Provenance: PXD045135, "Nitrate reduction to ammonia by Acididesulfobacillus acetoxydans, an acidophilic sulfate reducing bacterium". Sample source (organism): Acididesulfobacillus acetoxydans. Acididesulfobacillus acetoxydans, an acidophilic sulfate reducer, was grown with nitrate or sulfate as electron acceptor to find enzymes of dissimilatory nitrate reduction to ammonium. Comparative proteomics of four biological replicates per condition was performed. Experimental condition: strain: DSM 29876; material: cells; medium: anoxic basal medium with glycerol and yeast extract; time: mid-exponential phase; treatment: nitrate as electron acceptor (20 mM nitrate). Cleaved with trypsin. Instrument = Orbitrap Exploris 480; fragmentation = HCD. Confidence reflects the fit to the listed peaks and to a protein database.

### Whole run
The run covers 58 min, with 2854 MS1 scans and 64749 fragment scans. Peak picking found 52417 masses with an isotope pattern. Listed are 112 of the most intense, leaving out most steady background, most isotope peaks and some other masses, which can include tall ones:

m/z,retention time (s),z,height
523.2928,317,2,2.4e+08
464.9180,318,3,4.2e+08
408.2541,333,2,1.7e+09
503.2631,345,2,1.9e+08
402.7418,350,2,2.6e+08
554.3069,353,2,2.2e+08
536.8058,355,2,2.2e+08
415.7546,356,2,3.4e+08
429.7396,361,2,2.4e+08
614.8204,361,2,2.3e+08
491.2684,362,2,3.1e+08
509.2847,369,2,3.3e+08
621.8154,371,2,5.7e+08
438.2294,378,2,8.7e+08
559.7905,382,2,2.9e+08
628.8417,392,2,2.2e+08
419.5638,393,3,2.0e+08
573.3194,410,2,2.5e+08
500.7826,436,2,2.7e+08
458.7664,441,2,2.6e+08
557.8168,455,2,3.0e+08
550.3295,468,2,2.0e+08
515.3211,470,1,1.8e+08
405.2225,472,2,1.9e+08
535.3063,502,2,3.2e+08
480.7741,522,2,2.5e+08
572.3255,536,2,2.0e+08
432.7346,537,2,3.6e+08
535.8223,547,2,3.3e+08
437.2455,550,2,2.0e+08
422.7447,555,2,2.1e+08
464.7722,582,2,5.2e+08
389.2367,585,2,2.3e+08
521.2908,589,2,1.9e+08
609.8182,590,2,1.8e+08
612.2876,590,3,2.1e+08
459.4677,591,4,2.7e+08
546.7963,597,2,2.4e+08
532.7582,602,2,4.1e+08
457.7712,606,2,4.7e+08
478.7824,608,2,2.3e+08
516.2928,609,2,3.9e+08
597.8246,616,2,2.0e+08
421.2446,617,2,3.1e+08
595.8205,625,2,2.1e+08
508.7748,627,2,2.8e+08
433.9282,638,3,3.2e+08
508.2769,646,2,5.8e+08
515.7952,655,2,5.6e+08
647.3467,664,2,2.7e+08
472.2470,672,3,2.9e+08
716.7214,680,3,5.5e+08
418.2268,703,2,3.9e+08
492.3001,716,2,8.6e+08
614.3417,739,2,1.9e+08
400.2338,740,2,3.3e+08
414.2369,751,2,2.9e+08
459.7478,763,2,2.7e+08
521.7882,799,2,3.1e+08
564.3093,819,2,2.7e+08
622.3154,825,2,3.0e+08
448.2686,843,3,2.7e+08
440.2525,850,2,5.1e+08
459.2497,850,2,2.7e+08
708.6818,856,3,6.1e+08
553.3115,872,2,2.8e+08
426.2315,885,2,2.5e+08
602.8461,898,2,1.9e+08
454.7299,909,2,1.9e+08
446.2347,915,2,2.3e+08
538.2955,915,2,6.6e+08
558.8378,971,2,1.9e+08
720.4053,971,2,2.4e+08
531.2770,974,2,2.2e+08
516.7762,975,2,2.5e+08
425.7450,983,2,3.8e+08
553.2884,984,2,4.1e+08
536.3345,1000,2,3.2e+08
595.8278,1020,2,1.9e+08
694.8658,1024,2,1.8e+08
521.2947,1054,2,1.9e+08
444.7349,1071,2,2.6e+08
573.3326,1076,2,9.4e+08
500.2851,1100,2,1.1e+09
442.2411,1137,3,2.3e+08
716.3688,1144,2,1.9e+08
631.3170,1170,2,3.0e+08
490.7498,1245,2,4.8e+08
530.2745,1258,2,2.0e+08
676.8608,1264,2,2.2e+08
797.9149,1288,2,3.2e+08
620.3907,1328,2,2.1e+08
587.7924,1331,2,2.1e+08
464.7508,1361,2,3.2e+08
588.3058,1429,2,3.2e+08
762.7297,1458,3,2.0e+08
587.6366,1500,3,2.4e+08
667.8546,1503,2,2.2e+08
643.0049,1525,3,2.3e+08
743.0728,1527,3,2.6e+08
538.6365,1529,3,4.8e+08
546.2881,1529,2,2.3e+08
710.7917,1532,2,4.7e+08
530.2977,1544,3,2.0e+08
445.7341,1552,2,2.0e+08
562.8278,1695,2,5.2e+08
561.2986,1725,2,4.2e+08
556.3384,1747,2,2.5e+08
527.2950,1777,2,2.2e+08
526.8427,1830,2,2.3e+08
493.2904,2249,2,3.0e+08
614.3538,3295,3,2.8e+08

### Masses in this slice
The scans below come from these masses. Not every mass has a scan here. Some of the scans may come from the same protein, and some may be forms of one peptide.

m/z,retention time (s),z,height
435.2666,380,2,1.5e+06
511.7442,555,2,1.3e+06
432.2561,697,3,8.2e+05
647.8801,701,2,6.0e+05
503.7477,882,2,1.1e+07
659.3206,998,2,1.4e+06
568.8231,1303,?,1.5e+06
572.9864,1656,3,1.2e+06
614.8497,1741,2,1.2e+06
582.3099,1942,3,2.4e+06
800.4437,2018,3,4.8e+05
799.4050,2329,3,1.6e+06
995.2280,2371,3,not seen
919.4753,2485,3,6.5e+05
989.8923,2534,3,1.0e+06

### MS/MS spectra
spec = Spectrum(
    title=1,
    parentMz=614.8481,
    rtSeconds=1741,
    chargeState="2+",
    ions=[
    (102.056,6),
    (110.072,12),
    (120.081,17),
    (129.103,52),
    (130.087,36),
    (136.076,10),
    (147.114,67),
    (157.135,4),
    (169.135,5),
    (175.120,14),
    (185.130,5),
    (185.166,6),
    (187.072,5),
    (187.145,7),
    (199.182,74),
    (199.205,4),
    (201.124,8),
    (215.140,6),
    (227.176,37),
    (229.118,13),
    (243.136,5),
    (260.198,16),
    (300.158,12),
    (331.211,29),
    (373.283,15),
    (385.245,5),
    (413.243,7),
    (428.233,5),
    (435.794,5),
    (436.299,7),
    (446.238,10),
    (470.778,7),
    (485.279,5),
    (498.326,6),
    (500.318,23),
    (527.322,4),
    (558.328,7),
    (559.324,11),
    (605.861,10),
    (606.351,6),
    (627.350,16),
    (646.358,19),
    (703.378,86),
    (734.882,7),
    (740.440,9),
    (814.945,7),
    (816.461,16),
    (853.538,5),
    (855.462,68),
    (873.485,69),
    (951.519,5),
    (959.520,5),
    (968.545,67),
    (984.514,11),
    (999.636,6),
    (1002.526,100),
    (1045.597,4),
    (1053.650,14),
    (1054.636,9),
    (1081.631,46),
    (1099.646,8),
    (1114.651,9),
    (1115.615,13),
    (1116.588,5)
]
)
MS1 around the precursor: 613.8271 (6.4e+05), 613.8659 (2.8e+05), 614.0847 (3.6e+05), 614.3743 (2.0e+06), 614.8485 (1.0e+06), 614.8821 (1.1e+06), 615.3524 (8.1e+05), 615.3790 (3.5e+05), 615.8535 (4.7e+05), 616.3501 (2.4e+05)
What it could be: {"LLEGLGSLDGVR": "strong, 90%"}
Fragment annotation:
175.120 y1
331.211 y3
446.238 y4
559.324 y5
646.358 y6
703.378 y7
816.461 y8
873.485 y9
1002.526 y10
1115.615 y11
227.176 b2
413.243 b4
428.233 y4-H2O
984.514 y10-H2O
199.182 a2
385.245 a4
187.072 EG internal
201.124 SL internal
215.140 LE-CO internal
243.136 LE internal
300.158 LEG internal
102.056 imm E
Probably co-isolated: LDELRLDLLK [z=2] - y1 147.114, b2 229.118, y2 260.198, y3 373.283, b5 627.350, b6 740.440, b7 855.462, b8 968.545, b9 1081.631, y9 1114.651

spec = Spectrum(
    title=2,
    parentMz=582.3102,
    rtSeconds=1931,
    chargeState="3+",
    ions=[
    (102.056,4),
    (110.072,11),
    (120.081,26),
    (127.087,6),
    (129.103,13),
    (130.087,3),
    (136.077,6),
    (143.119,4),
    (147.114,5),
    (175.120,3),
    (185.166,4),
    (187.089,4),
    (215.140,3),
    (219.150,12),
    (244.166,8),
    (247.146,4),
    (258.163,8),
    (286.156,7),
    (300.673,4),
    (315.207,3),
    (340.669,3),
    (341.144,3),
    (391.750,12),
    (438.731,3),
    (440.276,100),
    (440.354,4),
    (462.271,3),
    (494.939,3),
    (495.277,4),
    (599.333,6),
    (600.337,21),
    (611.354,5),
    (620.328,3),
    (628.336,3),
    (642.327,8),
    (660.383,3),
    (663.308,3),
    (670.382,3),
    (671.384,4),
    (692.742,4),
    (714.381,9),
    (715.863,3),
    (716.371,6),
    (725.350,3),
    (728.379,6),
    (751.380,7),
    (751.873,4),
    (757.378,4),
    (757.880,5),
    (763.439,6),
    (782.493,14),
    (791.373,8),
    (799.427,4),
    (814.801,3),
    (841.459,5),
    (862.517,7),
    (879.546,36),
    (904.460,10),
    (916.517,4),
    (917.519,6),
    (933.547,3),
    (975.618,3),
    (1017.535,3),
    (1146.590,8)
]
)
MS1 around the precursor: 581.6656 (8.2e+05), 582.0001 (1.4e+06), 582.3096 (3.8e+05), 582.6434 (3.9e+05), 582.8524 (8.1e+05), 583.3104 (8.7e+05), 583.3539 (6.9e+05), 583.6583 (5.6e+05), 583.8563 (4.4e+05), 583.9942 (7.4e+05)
What it could be: {"FDDRVTGLLEHFAPK": "very strong, 99%"}
Fragment annotation:
147.114 y1
244.166 y2
315.207 y3
462.271 y4
599.333 y5
728.379 y6
841.459 y7
799.427 y14^2+
791.373 b7
904.460 b8
1017.535 b9
1146.590 b10
642.327 b11^2+
715.863 b12^2+
751.380 b13^2+
129.103 y1-H2O
130.087 y1-NH3
102.056 imm E
110.072 imm H
120.081 imm F
716.371 b12^2+ isotope

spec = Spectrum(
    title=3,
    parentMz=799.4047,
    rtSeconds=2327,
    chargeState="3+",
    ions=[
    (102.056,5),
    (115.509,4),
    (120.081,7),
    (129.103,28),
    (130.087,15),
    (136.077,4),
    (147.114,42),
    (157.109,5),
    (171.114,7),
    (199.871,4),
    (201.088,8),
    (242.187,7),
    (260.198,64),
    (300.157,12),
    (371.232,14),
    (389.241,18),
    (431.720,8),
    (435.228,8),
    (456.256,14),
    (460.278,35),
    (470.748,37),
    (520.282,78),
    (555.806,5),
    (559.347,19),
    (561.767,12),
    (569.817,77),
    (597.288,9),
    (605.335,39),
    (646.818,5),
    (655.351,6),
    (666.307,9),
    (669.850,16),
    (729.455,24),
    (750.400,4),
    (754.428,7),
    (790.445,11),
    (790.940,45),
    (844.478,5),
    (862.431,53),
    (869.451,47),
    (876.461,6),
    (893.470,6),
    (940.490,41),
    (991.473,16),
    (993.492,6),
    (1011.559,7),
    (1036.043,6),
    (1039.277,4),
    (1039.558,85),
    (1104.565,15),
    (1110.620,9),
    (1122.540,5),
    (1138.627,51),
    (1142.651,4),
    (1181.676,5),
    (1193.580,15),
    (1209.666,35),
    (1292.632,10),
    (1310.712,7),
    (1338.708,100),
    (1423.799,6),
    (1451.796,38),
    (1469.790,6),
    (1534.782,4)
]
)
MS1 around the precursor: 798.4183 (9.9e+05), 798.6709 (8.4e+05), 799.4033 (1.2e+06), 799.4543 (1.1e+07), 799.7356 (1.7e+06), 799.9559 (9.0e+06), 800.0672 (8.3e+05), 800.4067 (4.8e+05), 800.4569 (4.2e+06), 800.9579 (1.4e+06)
What it could be: {"GYRPLYAGDEAVLEPVMAAMSR": "strong, 90%"}
Fragment annotation:
666.307 y6
862.431 y8
431.720 y8^2+
991.473 y9
1104.565 y10
750.400 b6
993.492 b9
1122.540 b10
561.767 b10^2+
1193.580 b11
597.288 b11^2+
1292.632 b12
646.818 b12^2+
1534.782 b14
157.109 y1-H2O
102.056 imm E
136.077 imm Y
Probably co-isolated: RGIEQAVDAVVAELK [z=2] - y1 147.114, y2 260.198, y3 389.241, b4 456.256, y4 460.278, y5 559.347, y7 729.455, b7 754.428, y8 844.478, b8 869.451, b9 940.490, b10 1039.558, b11 1138.627, y11 1142.651, b12 1209.666, b13 1338.708, b14 1451.796

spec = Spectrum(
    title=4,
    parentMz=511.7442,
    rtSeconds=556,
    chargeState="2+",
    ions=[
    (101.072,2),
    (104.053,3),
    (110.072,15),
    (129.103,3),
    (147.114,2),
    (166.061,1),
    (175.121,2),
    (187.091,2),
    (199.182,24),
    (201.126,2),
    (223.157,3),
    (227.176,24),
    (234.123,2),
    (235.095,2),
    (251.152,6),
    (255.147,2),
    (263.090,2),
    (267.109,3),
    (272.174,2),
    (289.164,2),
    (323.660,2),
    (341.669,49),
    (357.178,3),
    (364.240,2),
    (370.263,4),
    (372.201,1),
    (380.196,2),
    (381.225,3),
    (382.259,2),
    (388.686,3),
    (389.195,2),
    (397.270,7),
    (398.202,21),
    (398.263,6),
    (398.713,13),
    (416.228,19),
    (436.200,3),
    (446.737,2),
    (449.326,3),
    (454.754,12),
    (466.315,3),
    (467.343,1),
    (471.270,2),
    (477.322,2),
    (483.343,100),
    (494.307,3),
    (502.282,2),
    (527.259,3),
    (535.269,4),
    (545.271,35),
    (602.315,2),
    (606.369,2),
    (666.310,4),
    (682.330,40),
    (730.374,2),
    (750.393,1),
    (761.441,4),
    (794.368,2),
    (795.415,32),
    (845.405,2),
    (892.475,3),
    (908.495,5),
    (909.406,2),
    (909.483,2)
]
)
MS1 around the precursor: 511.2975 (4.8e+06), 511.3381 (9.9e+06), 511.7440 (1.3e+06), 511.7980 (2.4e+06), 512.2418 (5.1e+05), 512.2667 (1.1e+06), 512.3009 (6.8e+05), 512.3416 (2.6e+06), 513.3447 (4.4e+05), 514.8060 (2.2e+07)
What it could be: {"LDQMVM[+15.9949]GGR": "strong, 90%"}
Fragment annotation:
175.121 y1
289.164 y3
436.200 y4
535.269 y5
666.310 y6
794.368 y7
909.406 y8
357.178 b3
372.201 y4-CH4SO
471.270 y5-CH4SO
602.315 y6-CH4SO
730.374 y7-CH4SO
845.405 y8-CH4SO
201.126 a2
101.072 imm Q
104.053 imm M
Probably co-isolated: ILLHEGSPR [z=2] - b2 227.176, y2 272.174, y4 416.228, b4 477.322, y5 545.271, b5 606.369, y6 682.330, y7 795.415

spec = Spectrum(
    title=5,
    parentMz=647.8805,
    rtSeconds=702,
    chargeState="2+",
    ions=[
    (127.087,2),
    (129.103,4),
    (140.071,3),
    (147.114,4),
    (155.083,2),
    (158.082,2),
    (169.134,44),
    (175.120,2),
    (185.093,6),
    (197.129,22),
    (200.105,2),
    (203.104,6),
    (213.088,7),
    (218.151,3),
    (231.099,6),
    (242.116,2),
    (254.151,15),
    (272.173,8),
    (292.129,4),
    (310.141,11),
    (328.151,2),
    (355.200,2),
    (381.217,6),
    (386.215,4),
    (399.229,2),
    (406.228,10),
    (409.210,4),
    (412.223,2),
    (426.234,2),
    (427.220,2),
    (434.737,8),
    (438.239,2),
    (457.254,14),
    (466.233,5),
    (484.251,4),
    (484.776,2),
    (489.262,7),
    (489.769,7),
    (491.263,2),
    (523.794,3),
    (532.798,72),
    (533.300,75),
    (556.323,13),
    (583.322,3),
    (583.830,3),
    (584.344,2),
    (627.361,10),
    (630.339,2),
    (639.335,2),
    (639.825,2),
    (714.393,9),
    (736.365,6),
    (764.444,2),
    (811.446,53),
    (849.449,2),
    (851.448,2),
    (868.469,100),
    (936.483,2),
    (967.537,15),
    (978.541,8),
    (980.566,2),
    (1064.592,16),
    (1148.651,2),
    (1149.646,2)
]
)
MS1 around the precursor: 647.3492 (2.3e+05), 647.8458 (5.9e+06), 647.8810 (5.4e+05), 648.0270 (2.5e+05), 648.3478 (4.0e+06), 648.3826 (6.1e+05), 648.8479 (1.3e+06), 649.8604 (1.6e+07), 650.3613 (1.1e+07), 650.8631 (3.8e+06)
What it could be: {"TGRPGPVVVDVAK": "strong, 90%"}
Fragment annotation:
147.114 y1
218.151 y2
980.566 y10
412.223 b4
764.444 b8
978.541 b10
489.769 b10^2+
1148.651 b12
129.103 y1-H2O
1149.646 b12 isotope
Probably co-isolated: ETPVGPSAVANPR [z=2] - y1 175.120, b2 231.099, y2 272.173, b3 328.151, y3 386.215, b4 427.220, y4 457.254, y5 556.323, y6 627.361, y7 714.393, y8 811.446, y9 868.469, y10 967.537, y11 1064.592

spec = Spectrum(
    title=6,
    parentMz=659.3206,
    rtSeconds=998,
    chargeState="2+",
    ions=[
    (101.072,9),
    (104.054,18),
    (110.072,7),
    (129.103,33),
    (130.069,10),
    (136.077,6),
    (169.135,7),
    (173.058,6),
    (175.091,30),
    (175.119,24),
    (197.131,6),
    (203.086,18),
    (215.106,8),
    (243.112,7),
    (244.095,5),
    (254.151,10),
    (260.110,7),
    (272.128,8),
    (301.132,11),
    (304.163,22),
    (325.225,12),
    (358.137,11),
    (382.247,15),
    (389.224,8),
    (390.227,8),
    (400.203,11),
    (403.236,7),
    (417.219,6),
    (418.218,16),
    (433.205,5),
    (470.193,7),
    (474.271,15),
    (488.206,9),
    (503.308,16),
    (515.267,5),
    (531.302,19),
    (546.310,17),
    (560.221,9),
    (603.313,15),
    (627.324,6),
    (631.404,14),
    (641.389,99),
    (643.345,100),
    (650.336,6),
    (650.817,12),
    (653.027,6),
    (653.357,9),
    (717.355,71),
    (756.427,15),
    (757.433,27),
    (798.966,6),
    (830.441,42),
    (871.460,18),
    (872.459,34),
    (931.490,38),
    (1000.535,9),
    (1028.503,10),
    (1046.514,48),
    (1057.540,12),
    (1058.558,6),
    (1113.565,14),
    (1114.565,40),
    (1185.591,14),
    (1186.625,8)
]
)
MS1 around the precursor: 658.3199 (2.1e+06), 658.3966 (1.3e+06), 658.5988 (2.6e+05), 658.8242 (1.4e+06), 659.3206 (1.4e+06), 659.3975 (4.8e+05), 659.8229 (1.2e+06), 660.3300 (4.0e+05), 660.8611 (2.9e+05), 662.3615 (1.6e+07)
What it could be: {"GDVDTINEAVER": "very strong, 99%"}
Fragment annotation:
175.119 y1
304.163 y2
403.236 y3
474.271 y4
603.313 y5
717.355 y6
830.441 y7
931.490 y8
1046.514 y9
173.058 b2
272.128 b3
488.206 b5
1028.503 y9-H2O
470.193 b5-H2O
650.817 prec-NH3^2+
Probably co-isolated: MAGGQDIPIEER [z=2] - b2 203.086, b3 260.110, y3 433.205, b6 560.221, y5 643.345, y6 756.427, y7 871.460, y10 1113.565

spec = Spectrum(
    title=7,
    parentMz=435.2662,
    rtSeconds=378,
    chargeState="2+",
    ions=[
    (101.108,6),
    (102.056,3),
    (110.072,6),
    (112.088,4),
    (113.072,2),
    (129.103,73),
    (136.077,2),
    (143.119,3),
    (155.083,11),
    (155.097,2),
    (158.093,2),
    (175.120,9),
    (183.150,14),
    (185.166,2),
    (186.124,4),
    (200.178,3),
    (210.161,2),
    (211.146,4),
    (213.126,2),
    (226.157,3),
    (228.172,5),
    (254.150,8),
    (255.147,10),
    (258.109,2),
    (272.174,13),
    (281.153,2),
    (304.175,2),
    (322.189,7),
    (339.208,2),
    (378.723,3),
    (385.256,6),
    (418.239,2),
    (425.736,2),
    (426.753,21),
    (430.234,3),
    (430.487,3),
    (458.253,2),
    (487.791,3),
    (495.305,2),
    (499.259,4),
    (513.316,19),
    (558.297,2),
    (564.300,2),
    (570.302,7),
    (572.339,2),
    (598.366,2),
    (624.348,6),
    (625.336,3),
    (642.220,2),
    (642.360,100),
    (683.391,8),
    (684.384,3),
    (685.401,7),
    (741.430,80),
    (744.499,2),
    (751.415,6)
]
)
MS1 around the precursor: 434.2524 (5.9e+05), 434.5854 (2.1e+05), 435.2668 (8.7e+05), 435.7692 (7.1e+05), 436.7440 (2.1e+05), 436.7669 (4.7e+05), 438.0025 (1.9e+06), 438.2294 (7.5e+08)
What it could be: {"KVEQLPR": "very strong, 99%"}
Fragment annotation:
175.120 y1
272.174 y2
385.256 y3
513.316 y4
642.360 y5
741.430 y6
228.172 b2
158.093 y1-NH3
255.147 y2-NH3
495.305 y4-H2O
624.348 y5-H2O
625.336 y5-NH3
210.161 b2-H2O
211.146 b2-NH3
339.208 b3-H2O
101.108 a1
200.178 a2
426.753 prec-NH3^2+
258.109 EQ internal
102.056 imm E
112.088 imm R-NH3

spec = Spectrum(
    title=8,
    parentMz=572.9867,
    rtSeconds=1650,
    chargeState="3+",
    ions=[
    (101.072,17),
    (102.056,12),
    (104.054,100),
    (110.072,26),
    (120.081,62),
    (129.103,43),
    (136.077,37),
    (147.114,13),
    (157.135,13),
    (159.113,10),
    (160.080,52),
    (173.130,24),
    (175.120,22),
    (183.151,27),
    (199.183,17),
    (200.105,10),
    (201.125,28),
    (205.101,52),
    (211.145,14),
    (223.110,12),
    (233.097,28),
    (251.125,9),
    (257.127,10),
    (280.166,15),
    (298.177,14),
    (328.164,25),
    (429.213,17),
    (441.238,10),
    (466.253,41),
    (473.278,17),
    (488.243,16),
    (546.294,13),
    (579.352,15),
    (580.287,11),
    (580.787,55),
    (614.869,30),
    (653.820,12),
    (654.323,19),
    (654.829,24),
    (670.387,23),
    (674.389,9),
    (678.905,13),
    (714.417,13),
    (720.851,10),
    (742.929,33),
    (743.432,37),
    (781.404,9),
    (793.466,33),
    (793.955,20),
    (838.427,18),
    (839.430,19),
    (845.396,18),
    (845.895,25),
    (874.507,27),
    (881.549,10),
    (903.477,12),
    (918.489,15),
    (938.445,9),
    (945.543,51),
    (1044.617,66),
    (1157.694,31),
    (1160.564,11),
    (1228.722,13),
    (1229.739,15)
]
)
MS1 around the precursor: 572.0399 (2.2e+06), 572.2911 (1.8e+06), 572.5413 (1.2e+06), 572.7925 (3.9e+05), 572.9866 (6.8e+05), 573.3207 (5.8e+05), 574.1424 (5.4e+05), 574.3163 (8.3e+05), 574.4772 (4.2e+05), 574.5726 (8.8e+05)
What it could be: {"MTGAQAIVASLKNEGVK": "very strong, 99%"}
Fragment annotation:
147.114 y1
546.294 y5
674.389 y6
874.507 y8
945.543 y9
473.278 y9^2+
1044.617 y10
1157.694 y11
579.352 y11^2+
1228.722 y12
614.869 y12^2+
678.905 y13^2+
714.417 y14^2+
742.929 y15^2+
793.466 y16^2+
233.097 b2
129.103 y1-H2O
670.387 y13-NH3^2+
205.101 a2
257.127 GAQ internal
328.164 GAQA internal
429.213 KNEG internal
101.072 imm Q
102.056 imm E
104.054 imm M
743.432 y15^2+ isotope
Probably co-isolated: LSPLSVSYMFPSHGSVEPGHR [z=4] - y1 175.120, b2 201.125, b3 298.177, y4 466.253, y7 781.404, y8 838.427

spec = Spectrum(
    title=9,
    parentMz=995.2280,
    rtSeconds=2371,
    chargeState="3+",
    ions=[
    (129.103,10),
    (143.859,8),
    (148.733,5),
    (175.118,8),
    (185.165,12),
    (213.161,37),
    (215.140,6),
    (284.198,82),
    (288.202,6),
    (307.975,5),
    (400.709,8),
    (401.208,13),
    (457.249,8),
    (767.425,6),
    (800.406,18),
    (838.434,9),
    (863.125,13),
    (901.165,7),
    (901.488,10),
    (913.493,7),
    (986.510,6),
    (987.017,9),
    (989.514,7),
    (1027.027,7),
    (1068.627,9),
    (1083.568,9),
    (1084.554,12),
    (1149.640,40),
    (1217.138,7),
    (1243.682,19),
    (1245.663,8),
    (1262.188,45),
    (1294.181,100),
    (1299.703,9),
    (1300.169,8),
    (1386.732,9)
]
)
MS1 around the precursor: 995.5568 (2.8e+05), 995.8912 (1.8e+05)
What it could be: {"VLALPGPAVLEVRIPSDEDVLPM[+15.9949]VPGGAR": "strong, 90%"}
Fragment annotation:
175.118 y1
457.249 y5
800.406 y8
400.709 y8^2+
913.493 y9
1027.027 y19^2+
1083.568 y20^2+
1217.138 y23^2+
1245.663 y24^2+
1294.181 y25^2+
213.161 b2
284.198 b3
1262.188 y25-CH4SO^2+
185.165 a2

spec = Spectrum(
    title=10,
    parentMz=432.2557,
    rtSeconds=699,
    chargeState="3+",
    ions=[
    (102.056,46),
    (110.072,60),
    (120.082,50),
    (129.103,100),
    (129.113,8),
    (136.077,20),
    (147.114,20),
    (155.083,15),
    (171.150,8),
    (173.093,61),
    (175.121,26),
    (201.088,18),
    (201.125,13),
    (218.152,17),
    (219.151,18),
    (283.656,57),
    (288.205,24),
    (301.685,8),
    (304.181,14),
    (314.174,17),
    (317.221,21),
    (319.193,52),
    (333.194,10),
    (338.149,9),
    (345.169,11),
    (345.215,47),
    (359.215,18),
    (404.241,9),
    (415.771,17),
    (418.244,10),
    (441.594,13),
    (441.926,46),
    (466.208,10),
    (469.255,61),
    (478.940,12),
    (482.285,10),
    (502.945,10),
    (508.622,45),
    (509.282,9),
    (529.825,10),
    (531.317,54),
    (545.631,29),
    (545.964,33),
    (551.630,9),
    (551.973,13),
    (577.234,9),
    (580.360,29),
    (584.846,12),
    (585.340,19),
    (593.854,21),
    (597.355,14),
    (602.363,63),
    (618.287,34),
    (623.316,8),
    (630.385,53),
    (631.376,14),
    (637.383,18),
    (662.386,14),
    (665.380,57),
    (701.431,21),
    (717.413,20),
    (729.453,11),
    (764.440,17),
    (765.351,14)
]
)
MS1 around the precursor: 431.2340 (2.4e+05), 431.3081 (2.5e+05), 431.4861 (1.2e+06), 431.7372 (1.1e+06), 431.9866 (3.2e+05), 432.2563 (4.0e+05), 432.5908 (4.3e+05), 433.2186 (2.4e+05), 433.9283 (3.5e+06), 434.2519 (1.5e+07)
The same neutral mass as scan 5, in a different charge state and at about the same time. Shared peaks include scan 5's b8, y1 and y2.
What it could be: {"TGRPGPVVVDVAK": "very strong, 99%"}
Fragment annotation:
147.114 y1
218.152 y2
317.221 y3
531.317 y5
630.385 y6
729.453 y7
597.355 y12^2+
469.255 b5
283.656 b6^2+
665.380 b7
333.194 b7^2+
764.440 b8
129.103 y1-H2O
201.125 y2-NH3
482.285 y10-NH3^2+
637.383 a7
314.174 VVD internal
129.113 imm R

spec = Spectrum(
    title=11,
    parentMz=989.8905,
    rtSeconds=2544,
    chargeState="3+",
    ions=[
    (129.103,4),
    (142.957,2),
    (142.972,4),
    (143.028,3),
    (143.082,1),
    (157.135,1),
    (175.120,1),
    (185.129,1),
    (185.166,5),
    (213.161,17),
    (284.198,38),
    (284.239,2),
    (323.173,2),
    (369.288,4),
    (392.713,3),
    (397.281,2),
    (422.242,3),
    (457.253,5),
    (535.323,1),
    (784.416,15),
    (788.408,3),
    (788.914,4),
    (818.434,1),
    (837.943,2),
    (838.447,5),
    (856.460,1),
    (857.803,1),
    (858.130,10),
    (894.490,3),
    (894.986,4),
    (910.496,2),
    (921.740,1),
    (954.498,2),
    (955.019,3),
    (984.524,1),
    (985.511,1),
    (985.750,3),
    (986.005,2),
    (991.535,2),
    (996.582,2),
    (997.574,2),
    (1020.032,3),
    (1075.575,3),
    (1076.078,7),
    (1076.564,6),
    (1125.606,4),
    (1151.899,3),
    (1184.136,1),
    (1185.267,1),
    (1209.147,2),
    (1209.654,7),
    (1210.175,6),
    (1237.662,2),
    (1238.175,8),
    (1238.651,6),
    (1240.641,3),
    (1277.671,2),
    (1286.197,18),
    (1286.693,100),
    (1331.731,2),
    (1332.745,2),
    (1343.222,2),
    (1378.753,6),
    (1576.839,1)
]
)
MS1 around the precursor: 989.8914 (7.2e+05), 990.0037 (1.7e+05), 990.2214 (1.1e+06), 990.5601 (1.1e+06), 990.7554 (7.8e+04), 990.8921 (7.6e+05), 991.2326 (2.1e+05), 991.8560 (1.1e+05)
Compared with scan 9, this peptide measures about 16.01 Da lighter. Recurring here: scan 9's b2, b3, y1 and y5. Moved by the same mass, divided by the ion's charge: that scan's y8^2+ to 392.713, y20^2+ to 1075.575, y23^2+ to 1209.147, y24^2+ to 1237.662, y25^2+ to 1286.197.
What it could be: {"VLALPGPAVLEVRIPSDEDVLPMVPGGAR": "strong, 90%"}
Fragment annotation:
175.120 y1
457.253 y5
784.416 y8
392.713 y8^2+
996.582 y10
1240.641 y12
954.498 y18^2+
1075.575 y20^2+
1209.147 y23^2+
1237.662 y24^2+
1286.197 y25^2+
213.161 b2
284.198 b3
397.281 b4
1277.671 y25-NH3^2+
185.166 a2
369.288 a4
323.173 PGPA internal
422.242 PGPAV internal
535.323 PGPAVL internal
1076.078 y20^2+ isotope

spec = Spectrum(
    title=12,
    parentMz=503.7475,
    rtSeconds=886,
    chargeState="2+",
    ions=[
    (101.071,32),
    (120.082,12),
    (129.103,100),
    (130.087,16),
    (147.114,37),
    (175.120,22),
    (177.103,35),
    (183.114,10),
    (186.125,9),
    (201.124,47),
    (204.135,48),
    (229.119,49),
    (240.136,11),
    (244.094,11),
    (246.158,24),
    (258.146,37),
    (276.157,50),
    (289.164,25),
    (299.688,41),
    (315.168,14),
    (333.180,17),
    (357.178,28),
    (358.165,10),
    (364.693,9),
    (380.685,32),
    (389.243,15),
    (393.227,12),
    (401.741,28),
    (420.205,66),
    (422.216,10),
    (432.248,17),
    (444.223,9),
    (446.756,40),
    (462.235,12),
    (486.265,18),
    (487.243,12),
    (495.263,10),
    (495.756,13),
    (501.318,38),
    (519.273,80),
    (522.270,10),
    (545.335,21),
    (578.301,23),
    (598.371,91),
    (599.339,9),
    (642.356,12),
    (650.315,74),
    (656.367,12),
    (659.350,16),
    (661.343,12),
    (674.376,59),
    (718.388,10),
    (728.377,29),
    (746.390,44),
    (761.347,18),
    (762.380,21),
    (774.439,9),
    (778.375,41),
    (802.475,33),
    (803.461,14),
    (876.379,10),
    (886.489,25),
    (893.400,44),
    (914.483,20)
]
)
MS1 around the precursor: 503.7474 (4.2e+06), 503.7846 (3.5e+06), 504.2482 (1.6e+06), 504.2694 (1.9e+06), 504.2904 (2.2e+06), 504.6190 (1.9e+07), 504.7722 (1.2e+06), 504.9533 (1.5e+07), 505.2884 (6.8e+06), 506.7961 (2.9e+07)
Relative to scan 4, the neutral mass is about 15.99 Da lighter. Shared peaks include scan 4's b3, y1 and y3. Moved by the same mass: that scan's y4 to 420.205, y5 to 519.273, y6 to 650.315, y7 to 778.375, y8 to 893.400.
What it could be: {"LDQMVMGGR": "very strong, 99%"}
Fragment annotation:
175.120 y1
289.164 y3
420.205 y4
519.273 y5
650.315 y6
778.375 y7
893.400 y8
229.119 b2
357.178 b3
761.347 y7-NH3
876.379 y8-NH3
201.124 a2
101.071 imm Q
Probably co-isolated: GFKEIVEGK [z=2] - y1 147.114, y2 204.135, y3 333.180, y4 432.248, b4 462.235, y5 545.335, y6 674.376, y7 802.475

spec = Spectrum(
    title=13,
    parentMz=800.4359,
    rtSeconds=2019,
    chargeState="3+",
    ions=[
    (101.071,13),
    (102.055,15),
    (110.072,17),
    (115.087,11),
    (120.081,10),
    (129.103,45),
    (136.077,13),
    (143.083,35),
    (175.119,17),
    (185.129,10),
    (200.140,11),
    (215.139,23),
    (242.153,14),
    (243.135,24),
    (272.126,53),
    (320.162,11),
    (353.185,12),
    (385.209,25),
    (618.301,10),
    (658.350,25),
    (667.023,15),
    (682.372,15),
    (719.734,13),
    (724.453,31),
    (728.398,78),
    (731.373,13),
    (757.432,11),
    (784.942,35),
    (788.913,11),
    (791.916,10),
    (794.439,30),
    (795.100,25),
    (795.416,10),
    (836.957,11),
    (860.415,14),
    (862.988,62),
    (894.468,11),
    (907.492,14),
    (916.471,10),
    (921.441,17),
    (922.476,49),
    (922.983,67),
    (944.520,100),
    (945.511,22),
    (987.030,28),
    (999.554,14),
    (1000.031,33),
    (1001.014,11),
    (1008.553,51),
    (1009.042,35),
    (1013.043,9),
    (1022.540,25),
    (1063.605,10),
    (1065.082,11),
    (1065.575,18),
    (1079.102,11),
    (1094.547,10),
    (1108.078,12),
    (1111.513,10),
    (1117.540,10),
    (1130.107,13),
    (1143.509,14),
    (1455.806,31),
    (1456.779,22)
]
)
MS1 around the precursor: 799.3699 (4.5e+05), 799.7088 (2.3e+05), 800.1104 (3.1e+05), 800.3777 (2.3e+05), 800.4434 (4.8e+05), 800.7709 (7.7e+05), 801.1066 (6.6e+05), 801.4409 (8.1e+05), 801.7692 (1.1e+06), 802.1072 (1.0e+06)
What it could be: {"ELLAKGDVDTIN[+0.9840]EAVERVALSR": "moderate, 70%"}
Fragment annotation:
175.119 y1
836.957 y15^2+
894.468 y16^2+
922.983 y17^2+
987.030 y18^2+
1022.540 y19^2+
1079.102 y20^2+
719.734 y20^3+
243.135 b2
1013.043 b19^2+
102.055 a1
215.139 a2
794.439 prec-H2O^3+

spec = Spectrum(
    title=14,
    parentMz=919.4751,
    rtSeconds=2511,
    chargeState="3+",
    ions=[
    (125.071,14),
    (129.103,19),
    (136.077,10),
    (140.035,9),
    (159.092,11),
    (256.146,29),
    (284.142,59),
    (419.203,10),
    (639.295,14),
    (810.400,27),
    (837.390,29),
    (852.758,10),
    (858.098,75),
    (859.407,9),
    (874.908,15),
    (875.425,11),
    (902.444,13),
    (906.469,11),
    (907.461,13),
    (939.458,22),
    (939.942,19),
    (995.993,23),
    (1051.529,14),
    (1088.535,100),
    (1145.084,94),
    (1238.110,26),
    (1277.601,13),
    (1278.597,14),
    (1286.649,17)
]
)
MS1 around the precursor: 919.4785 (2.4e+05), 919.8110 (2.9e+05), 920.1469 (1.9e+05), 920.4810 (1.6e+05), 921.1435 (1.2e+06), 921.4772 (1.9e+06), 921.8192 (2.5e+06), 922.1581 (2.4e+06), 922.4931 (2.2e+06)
What it could be: {"LAPWLGQLEEWRQENPLTYEQR": "strong, 90%"}
Fragment annotation:
906.469 y7
1277.601 y10
810.400 y12^2+
874.908 y13^2+
939.458 y14^2+
995.993 y15^2+
1088.535 y17^2+
1145.084 y18^2+
1238.110 y19^2+
1286.649 y20^2+
858.098 y20^3+
256.146 PW-CO internal
284.142 PW internal
136.077 imm Y
159.092 imm W
1278.597 y10 isotope

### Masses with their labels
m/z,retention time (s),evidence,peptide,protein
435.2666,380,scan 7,KVEQLPR,Acetolactate synthase (A0A8S0VX83)
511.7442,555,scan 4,LDQMVM[+15.9949]GGR,Acetolactate synthase (A0A8S0VX83)
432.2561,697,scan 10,TGRPGPVVVDVAK,Acetolactate synthase (A0A8S0VX83)
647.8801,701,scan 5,TGRPGPVVVDVAK,Acetolactate synthase (A0A8S0VX83)
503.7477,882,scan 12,LDQMVMGGR,Acetolactate synthase (A0A8S0VX83)
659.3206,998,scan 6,GDVDTINEAVER,UPF0735 ACT domain-containing protein DEACI_2608 (A0A8S0WPM4)
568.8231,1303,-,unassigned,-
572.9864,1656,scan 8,MTGAQAIVASLKNEGVK,Acetolactate synthase (A0A8S0VX83)
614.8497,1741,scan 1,LLEGLGSLDGVR,UPF0735 ACT domain-containing protein DEACI_2608 (A0A8S0WPM4)
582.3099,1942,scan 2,FDDRVTGLLEHFAPK,Acetolactate synthase (A0A8S0VX83)
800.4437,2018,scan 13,ELLAKGDVDTIN[+0.9840]EAVERVALSR (uncertain),"UPF0735 ACT domain-containing protein DEACI_2608 (A0A8S0WPM4), if the peptide is right"
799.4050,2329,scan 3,GYRPLYAGDEAVLEPVMAAMSR,Acetolactate synthase (A0A8S0VX83)
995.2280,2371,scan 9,VLALPGPAVLEVRIPSDEDVLPM[+15.9949]VPGGAR,Acetolactate synthase (A0A8S0VX83)
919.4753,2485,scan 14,LAPWLGQLEEWRQENPLTYEQR,Acetolactate synthase (A0A8S0VX83)
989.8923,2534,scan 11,VLALPGPAVLEVRIPSDEDVLPMVPGGAR,Acetolactate synthase (A0A8S0VX83)

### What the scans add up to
- Scans 1 and 6: 2 peptides of UPF0735 ACT domain-containing protein DEACI_2608 (DEACI_2608, A0A8S0WPM4). These scans cover residues 33-44 and 129-140 of its 148 residues. Scan 13 may belong here too.
- Scans 2, 3, 4, 5, 7, 8, 9, 10, 11, 12 and 14: 8 peptides of Acetolactate synthase (DEACI_2360, A0A8S0VX83). These scans cover residues 3-19, 132-138, 149-161, 180-201, 279-293, 343-364 and 527-564 of its 564 residues.